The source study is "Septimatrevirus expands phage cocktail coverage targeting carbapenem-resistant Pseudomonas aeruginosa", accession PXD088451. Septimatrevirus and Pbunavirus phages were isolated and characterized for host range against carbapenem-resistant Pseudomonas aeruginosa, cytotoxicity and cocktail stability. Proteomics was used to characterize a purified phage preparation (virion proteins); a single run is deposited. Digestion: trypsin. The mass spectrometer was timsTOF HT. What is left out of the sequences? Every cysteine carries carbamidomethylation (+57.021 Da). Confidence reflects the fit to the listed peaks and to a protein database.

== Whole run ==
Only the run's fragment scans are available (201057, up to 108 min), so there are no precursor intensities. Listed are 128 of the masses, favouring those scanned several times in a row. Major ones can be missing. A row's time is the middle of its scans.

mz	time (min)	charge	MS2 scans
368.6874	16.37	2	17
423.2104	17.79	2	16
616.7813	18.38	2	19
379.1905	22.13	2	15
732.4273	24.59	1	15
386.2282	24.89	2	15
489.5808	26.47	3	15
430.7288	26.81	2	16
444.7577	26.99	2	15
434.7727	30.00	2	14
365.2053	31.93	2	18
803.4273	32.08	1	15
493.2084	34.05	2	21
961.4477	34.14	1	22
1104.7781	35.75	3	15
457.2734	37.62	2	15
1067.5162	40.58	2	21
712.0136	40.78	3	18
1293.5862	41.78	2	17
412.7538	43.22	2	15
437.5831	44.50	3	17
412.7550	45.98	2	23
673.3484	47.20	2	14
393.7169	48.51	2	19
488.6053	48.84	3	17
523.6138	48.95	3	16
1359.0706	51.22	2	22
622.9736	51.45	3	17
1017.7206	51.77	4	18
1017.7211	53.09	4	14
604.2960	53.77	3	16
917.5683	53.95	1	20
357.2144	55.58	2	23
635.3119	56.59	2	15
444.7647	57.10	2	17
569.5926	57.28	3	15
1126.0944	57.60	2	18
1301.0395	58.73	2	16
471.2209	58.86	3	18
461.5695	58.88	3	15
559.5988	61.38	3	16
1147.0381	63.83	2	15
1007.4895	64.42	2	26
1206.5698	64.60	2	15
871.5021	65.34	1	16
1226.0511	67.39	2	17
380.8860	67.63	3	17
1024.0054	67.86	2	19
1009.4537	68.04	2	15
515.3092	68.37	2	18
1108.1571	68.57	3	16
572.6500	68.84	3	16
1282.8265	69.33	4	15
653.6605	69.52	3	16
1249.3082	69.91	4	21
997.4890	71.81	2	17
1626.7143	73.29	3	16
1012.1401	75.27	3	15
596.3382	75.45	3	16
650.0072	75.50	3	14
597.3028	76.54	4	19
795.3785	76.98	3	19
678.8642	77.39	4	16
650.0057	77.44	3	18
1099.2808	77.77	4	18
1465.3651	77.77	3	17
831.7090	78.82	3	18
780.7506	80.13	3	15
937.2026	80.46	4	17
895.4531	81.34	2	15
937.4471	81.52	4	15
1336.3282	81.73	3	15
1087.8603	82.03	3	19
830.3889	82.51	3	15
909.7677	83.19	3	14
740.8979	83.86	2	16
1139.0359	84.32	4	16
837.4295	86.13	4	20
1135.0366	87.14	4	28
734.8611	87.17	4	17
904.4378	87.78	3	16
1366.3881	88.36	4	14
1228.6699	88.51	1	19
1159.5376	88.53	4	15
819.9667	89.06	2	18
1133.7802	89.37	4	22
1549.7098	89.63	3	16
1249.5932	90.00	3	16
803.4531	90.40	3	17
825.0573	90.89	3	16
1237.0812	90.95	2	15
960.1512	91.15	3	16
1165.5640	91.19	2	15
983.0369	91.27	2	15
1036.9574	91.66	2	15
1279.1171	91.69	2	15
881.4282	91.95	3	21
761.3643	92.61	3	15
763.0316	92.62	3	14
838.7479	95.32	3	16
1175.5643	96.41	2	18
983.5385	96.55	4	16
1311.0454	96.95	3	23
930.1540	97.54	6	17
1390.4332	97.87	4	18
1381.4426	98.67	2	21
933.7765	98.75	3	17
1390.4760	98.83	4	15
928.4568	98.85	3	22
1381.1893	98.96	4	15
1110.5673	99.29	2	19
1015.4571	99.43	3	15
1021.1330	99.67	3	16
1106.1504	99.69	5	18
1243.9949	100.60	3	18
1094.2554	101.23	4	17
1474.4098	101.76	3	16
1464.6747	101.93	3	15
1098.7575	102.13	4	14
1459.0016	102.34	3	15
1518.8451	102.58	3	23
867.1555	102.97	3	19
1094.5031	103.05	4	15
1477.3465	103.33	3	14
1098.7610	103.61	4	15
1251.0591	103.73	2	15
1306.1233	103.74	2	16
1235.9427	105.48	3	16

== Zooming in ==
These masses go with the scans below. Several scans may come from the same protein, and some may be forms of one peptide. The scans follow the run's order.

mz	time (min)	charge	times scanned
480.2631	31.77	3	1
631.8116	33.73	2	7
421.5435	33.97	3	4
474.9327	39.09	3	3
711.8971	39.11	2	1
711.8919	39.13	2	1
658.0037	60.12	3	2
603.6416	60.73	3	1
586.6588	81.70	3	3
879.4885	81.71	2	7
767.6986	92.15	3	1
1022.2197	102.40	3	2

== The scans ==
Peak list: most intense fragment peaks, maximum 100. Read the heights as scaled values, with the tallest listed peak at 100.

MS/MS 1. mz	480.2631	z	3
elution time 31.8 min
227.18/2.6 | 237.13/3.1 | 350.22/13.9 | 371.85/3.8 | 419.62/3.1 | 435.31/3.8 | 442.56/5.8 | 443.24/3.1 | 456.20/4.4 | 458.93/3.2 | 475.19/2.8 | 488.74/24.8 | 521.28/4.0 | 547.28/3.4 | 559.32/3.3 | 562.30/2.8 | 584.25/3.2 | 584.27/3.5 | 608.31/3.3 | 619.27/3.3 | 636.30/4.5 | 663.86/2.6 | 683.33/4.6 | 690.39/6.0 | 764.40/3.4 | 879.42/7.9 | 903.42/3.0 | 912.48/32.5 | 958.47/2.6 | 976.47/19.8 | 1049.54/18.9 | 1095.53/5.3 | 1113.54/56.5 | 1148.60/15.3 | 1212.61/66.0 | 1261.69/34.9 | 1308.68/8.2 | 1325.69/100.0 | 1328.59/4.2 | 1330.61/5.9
Fragment assignments: 521.28 y4, 636.30 y5 +D, 764.40 y6 +K, 879.42 y7 +D, 976.47 y8 +P, 488.74 y8++, 1113.54 y9 +H, 1212.61 y10 +V, 1325.69 y11 +L, 619.27 y5-NH3, 912.48 y8-CH4SO, 958.47 y8-H2O, 1049.54 y9-CH4SO, 1095.53 y9-H2O, 1148.60 y10-CH4SO, 1261.69 y11-CH4SO, 1308.68 y11-NH3, 458.93 parent-CH4SO+++, 237.13 internal-VH, 350.22 internal-LVH, 584.27 internal-PDKDQ, 683.33 internal-PDKDQV
Peptide call: ILVHPDKDQVM[+15.9949]K
Posterior probability: 0.99

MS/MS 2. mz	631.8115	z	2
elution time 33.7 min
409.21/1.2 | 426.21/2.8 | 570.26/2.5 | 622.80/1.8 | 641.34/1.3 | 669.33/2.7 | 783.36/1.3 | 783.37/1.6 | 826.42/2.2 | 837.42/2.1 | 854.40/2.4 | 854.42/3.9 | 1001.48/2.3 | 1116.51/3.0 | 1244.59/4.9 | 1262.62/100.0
Fragment assignments: 409.21 y3 +FDK, 837.42 y8, 426.21 b4, 570.26 b6 +GS, 669.33 b7 +V, 783.37 b8 +N, 854.42 b9 +A, 1001.48 b10 +F, 1116.51 b11 +D, 641.34 a7, 826.42 a9, 622.80 parent-H2O++, 1262.62 parent
Peptide call: RGPN[+0.9840]GSVNAFDK
Posterior probability: 0.95

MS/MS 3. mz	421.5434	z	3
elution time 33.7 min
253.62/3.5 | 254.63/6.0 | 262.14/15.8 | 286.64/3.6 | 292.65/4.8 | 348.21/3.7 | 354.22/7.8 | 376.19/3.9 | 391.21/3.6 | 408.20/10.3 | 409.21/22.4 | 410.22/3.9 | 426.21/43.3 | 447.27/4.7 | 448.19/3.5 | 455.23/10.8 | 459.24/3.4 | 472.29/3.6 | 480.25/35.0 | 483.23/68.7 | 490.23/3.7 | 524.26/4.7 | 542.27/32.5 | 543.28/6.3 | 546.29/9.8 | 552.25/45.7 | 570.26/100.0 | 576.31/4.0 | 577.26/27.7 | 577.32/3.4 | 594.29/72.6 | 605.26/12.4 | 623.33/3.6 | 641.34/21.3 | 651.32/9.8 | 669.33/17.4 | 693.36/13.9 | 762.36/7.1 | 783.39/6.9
The same neutral mass as scan 2, at another charge and at about the same time. The peaks in common include that scan's b4, b6, b7, b8 and y3.
Fragment assignments: 262.14 y2 +DK, 409.21 y3 +F, 480.25 y4 +A, 594.29 y5 +N, 693.36 y6 +V, 426.21 b4, 483.23 b5 +G, 570.26 b6 +S, 669.33 b7 +V, 783.39 b8 +N, 577.26 y5-NH3, 408.20 b4-H2O, 552.25 b6-H2O, 651.32 b7-H2O, 455.23 a5, 542.27 a6, 641.34 a7
Peptide call: RGPN[+0.9840]GSVNAFDK
Posterior probability: 0.98

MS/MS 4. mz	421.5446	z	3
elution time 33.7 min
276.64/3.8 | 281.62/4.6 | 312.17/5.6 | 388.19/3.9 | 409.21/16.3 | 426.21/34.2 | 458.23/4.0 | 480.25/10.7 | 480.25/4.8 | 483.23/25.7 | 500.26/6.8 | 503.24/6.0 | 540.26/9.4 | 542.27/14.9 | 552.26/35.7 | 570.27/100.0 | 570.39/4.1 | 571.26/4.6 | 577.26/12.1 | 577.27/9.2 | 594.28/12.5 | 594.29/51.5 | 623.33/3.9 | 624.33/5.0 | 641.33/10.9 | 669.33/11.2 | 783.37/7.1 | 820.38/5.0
Same neutral mass as scan 2, in a different charge state and at about the same time. Recurring here: scan 2's b4, b6, b7, b8 and y3.
Fragment assignments: 409.21 y3 +FDK, 480.25 y4 +A, 594.29 y5 +N, 426.21 b4, 483.23 b5 +G, 570.27 b6 +S, 669.33 b7 +V, 783.37 b8 +N, 577.27 y5-NH3, 820.38 y8-NH3, 552.26 b6-H2O, 542.27 a6
Peptide call: RGPN[+0.9840]GSVNAFDK
Posterior probability: 0.90

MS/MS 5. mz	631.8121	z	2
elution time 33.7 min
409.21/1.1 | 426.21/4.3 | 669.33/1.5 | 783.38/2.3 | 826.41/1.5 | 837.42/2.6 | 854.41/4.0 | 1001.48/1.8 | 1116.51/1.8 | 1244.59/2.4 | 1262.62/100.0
The same precursor as scan 2 and at about the same time. Shared peaks include scan 2's b4, b7, b8, b9, b10, b11, y3 and y8.
Fragment assignments: 409.21 y3 +FDK, 837.42 y8, 426.21 b4, 669.33 b7 +GSV, 783.38 b8 +N, 854.41 b9 +A, 1001.48 b10 +F, 1116.51 b11 +D, 826.41 a9, 1262.62 parent
Peptide call: RGPN[+0.9840]GSVNAFDK
Posterior probability: 0.98

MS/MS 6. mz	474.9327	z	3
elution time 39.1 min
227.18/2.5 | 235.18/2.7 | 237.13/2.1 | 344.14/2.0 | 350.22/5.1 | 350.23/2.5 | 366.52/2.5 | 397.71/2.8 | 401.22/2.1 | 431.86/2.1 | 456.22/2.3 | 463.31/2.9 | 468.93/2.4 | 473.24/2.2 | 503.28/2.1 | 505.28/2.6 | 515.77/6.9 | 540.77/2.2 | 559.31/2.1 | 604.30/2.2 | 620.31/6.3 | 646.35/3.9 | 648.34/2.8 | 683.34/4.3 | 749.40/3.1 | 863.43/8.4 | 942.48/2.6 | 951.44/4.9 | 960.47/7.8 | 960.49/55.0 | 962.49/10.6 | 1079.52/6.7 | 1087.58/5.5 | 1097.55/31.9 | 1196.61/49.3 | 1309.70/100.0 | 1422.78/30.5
Against scan 1, the neutral mass is about 15.99 Da lighter. Shifted by that mass: scan 1's y4 to 505.28, y5 to 620.31, y7 to 863.43, y8 to 960.49, y9 to 1097.55.
Fragment assignments: 505.28 y4, 620.31 y5 +D, 863.43 y7 +DK, 960.49 y8 +P, 1097.55 y9 +H, 366.52 y9+++, 1196.61 y10 +V, 1309.70 y11 +L, 227.18 b2 +IL, 463.31 b4 +VH, 942.48 y8-H2O, 1079.52 y9-H2O, 646.35 y11-H2O++, 468.93 parent-H2O+++, 1422.78 parent, 350.22 internal-LVH, 683.34 internal-PDKDQV
Peptide call: ILVHPDKDQVMK
Posterior probability: 0.99

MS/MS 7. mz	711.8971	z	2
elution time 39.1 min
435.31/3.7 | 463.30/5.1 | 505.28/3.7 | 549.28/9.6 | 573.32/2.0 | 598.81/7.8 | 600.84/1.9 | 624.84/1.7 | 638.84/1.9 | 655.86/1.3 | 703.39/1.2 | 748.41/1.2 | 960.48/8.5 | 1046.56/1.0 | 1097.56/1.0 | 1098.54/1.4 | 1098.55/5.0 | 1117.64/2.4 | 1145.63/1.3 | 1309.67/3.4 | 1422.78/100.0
Same neutral mass as scan 6, in a different charge state and at about the same time. Shared peaks include scan 6's b4, y4, y8, y9 and y11.
Fragment assignments: 505.28 y4, 748.41 y6 +KD, 960.48 y8 +PD, 1097.56 y9 +H, 549.28 y9++, 598.81 y10++ +V, 1309.67 y11 +L, 463.30 b4, 1046.56 b9, 1145.63 b10 +V, 573.32 b10++, 638.84 b11++ +M, 435.31 a4, 1117.64 a10, 703.39 parent-NH3++, 1422.78 parent
Peptide call: ILVHPDKDQVMK
Posterior probability: 0.99

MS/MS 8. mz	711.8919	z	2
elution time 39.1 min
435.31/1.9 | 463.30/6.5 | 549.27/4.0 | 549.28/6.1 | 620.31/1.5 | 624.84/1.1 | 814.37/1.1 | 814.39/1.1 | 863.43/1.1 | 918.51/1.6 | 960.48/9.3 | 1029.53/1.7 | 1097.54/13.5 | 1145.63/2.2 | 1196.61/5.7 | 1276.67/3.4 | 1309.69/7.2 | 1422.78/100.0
Same neutral mass as scan 6, in a different charge state and at about the same time. Shared peaks include that scan's b4, y5, y7, y8, y9, y10 and y11.
Fragment assignments: 620.31 y5, 863.43 y7 +DK, 960.48 y8 +P, 1097.54 y9 +H, 549.28 y9++, 1196.61 y10 +V, 1309.69 y11 +L, 463.30 b4, 918.51 b8, 1145.63 b10 +QV, 1276.67 b11 +M, 1029.53 b9-NH3, 435.31 a4, 1422.78 parent
Peptide call: ILVHPDKDQVMK
Posterior probability: 0.99

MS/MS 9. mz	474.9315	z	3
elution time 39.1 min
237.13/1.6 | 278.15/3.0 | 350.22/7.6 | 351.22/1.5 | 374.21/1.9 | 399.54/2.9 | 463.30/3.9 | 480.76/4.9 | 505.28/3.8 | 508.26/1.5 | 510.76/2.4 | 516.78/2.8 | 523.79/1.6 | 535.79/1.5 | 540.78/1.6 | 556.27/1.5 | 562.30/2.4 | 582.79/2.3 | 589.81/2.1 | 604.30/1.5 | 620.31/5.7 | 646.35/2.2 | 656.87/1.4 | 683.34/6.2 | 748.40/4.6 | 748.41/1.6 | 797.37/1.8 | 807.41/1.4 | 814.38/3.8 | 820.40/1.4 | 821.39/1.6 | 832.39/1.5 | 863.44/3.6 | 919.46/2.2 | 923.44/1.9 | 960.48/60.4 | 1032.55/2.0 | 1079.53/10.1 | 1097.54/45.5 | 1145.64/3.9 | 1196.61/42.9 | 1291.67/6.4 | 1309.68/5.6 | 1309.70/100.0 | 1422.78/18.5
The same neutral mass as scan 8, in a different charge state and at about the same time. The peaks in common include scan 8's b4, b10, y5, y7, y8, y9, y10 and y11.
Fragment assignments: 278.15 y2 +MK, 505.28 y4 +QV, 620.31 y5 +D, 748.40 y6 +K, 863.44 y7 +D, 960.48 y8 +P, 1097.54 y9 +H, 1196.61 y10 +V, 399.54 y10+++, 1309.70 y11 +L, 463.30 b4, 523.79 b9++, 1145.64 b10 +V, 1079.53 y9-H2O, 589.81 y10-H2O++, 1291.67 y11-H2O, 646.35 y11-H2O++, 1422.78 parent, 237.13 internal-VH, 350.22 internal-LVH, 683.34 internal-PDKDQV
Peptide call: ILVHPDKDQVMK
Posterior probability: 0.99

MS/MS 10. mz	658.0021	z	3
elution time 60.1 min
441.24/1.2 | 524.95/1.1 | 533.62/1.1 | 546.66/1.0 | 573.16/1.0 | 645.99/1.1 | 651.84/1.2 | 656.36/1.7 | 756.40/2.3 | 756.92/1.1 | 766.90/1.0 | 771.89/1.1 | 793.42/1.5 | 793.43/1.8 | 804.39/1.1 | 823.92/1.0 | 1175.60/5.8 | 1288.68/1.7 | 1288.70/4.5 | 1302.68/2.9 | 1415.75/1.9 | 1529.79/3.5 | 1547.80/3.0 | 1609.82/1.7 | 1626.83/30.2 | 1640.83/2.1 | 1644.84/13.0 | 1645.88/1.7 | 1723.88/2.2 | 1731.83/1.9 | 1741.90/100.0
Fragment assignments: 441.24 y4, 656.36 y6 +SK, 793.42 y7 +H, 1175.60 y11, 1288.70 y12 +L, 1547.80 y14 +MQ, 1644.84 y15 +P, 1741.90 b16, 1529.79 y14-H2O, 1626.83 y15-H2O, 1723.88 b16-H2O
Peptide call: ETPPMQLPEGVHSKPLDP
Posterior probability: 0.90

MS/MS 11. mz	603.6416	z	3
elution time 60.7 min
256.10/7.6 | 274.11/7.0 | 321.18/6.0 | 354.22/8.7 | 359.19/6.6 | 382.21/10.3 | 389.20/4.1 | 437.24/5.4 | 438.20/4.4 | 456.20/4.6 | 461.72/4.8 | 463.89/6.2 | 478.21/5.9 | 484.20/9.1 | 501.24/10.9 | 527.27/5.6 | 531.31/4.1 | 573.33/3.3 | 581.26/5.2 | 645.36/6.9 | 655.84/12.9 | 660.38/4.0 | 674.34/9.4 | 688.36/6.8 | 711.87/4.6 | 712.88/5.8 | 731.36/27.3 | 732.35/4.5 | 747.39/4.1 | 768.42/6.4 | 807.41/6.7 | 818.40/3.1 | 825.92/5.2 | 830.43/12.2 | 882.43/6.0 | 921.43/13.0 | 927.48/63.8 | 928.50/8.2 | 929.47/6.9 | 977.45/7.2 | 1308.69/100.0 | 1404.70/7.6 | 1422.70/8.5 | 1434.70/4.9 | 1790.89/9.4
Fragment assignments: 527.27 y4, 674.34 y5 +F, 731.36 y6 +G, 830.43 y7 +V, 927.48 y8 +P, 1308.69 y12, 1422.70 y13 +N, 711.87 y13++, 825.92 y15++ +DL, 274.11 b3 +ASD, 501.24 b5 +LN, 882.43 b9, 1404.70 y13-H2O, 256.10 b3-H2O, 484.20 b5-NH3, 581.26 b6-NH3, 382.21 internal-LNPG
Peptide call: ASDLNPGNLPVGFSQHR
Posterior probability: 0.99

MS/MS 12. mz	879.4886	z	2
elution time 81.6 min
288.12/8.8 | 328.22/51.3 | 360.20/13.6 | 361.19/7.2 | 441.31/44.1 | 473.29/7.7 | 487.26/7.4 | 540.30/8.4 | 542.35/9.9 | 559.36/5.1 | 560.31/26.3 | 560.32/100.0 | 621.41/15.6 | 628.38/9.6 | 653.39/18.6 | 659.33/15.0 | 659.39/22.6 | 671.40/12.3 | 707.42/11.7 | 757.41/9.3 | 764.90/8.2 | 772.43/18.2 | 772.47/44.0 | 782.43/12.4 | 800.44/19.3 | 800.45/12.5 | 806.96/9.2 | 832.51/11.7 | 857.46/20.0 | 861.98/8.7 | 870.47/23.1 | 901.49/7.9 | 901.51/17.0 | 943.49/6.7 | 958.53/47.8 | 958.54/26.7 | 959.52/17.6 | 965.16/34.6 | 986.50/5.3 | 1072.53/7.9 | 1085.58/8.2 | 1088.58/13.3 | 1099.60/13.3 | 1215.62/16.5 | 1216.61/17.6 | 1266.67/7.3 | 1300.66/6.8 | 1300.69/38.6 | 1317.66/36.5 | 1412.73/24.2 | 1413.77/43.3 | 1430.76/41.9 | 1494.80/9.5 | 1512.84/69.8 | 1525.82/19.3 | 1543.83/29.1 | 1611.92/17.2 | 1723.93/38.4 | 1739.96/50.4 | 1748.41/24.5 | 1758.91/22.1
Fragment assignments: 360.20 y3 +ANR, 473.29 y4 +L, 560.32 y5 +S, 659.39 y6 +V, 772.47 y7 +L, 901.51 y8 +E, 958.53 y9 +G, 1216.61 y11 +EE, 1317.66 y12 +T, 659.33 y12++, 1430.76 y13 +L, 1543.83 y14 +L, 772.43 y14++, 328.22 b3 +TIL, 441.31 b4 +L, 542.35 b5 +T, 671.40 b6 +E, 800.44 b7 +E, 857.46 b8 +G, 986.50 b9 +E, 1099.60 b10 +L, 1300.66 y12-NH3, 1412.73 y13-H2O, 1525.82 y14-H2O, 653.39 b6-H2O, 782.43 b7-H2O, 870.47 parent-H2O++
Peptide call: TILLTEEGELVSLANR
Posterior probability: 0.99

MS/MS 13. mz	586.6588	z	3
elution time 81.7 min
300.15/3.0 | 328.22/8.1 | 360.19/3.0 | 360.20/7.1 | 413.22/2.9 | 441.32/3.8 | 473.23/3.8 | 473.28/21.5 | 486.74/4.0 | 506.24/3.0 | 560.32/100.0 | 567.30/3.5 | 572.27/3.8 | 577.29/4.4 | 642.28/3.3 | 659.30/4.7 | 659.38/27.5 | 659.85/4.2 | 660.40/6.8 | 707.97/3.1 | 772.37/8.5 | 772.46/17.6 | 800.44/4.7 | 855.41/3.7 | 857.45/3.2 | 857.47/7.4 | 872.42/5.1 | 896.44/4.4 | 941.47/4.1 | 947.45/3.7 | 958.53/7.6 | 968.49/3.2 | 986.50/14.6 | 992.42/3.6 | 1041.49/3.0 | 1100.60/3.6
Same neutral mass as scan 12, in a different charge state and at about the same time. The peaks in common include that scan's b8, b9, y3, y4, y5, y6, y7 and y9.
Fragment assignments: 360.20 y3 +ANR, 473.28 y4 +L, 560.32 y5 +S, 659.38 y6 +V, 772.46 y7 +L, 958.53 y9 +GE, 328.22 b3 +TIL, 800.44 b7, 857.47 b8 +G, 986.50 b9 +E, 968.49 b9-H2O
Peptide call: TILLTEEGELVSLANR
Posterior probability: 0.99

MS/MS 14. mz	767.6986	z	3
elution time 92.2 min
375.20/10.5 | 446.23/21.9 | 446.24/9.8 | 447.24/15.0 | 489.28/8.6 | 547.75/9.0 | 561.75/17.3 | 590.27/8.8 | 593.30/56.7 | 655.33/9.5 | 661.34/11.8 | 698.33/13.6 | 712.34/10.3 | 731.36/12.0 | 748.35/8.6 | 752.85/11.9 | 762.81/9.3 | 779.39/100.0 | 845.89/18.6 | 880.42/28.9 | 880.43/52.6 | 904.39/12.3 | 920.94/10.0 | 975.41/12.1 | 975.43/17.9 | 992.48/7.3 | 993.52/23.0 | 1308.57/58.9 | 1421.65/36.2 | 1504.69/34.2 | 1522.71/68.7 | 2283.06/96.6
Fragment assignments: 375.20 y3 +AER, 446.24 y4 +A, 593.30 y5 +F, 779.39 y6 +W, 880.43 y7 +T, 993.52 y8 +L, 904.39 b8, 975.43 b9 +A, 561.75 b10++ +F, 590.27 b11++ +G, 1308.57 b12 +E, 1421.65 b13 +L, 1522.71 b14 +T, 1504.69 b14-H2O, 752.85 b14-H2O++, 845.89 b15-H2O++
Peptide call: DAVFHNYGAFGELTWFAAER
Posterior probability: 0.99

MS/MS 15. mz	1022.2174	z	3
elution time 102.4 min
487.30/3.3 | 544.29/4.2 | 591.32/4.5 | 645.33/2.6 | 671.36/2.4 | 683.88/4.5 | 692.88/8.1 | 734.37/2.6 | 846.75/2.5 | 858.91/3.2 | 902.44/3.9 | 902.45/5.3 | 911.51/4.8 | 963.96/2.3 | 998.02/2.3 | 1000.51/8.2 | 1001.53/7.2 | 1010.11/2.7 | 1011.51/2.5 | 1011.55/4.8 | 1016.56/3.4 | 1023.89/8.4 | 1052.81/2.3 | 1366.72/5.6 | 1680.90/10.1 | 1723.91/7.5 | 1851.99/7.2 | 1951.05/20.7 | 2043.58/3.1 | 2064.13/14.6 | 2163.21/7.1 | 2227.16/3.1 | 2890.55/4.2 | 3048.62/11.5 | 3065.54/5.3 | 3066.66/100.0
Fragment assignments: 487.30 y4, 902.45 y7 +DNW, 1001.53 y8 +V, 1680.90 y14, 911.51 b8, 692.88 b12++, 1723.91 b15 +PEL, 1851.99 b16 +Q, 1951.05 b17 +V, 2064.13 b18 +L, 2163.21 b19 +V, 2890.55 b25, 1366.72 b12-H2O, 683.88 b12-H2O++, 1016.56 parent-NH3+++
Peptide call: VPNRPYLAPQTFPELQVLVDNWQAIR
Posterior probability: 0.90

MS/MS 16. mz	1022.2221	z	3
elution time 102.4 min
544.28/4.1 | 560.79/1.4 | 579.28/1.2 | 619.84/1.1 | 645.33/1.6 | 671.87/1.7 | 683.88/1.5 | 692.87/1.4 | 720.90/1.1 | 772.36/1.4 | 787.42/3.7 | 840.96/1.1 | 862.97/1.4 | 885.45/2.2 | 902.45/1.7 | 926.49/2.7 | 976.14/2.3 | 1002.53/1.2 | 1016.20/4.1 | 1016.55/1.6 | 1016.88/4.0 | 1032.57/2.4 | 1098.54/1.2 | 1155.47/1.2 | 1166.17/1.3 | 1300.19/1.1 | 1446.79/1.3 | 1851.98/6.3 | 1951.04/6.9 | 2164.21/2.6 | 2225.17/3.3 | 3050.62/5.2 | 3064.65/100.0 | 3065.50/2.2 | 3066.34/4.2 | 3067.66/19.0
Same precursor as scan 15 and at about the same time. The peaks in common include that scan's b12++, b16, b17 and y7.
Fragment assignments: 787.42 y6, 902.45 y7 +D, 840.96 y14++, 2225.17 y19, 692.87 b12++, 1851.98 b16, 926.49 b16++, 1951.04 b17 +V, 1032.57 b18++ +L, 1016.55 parent-NH3+++, 3064.65 parent, 1016.88 parent-NH3+++ isotope
Peptide call: VPNRPYLAPQTFPELQVLVDNWQAIR
Posterior probability: 0.90

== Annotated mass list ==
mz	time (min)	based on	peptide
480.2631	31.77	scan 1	ILVHPDKDQVM[+15.9949]K
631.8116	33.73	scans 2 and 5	RGPN[+0.9840]GSVNAFDK
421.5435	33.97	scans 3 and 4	RGPN[+0.9840]GSVNAFDK
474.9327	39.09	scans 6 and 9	ILVHPDKDQVMK
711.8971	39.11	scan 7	ILVHPDKDQVMK
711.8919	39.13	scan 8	ILVHPDKDQVMK
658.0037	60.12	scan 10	ETPPMQLPEGVHSKPLDP
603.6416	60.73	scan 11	ASDLNPGNLPVGFSQHR
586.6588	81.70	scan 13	TILLTEEGELVSLANR
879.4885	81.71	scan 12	TILLTEEGELVSLANR
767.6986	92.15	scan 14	DAVFHNYGAFGELTWFAAER
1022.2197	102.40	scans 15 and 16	VPNRPYLAPQTFPELQVLVDNWQAIR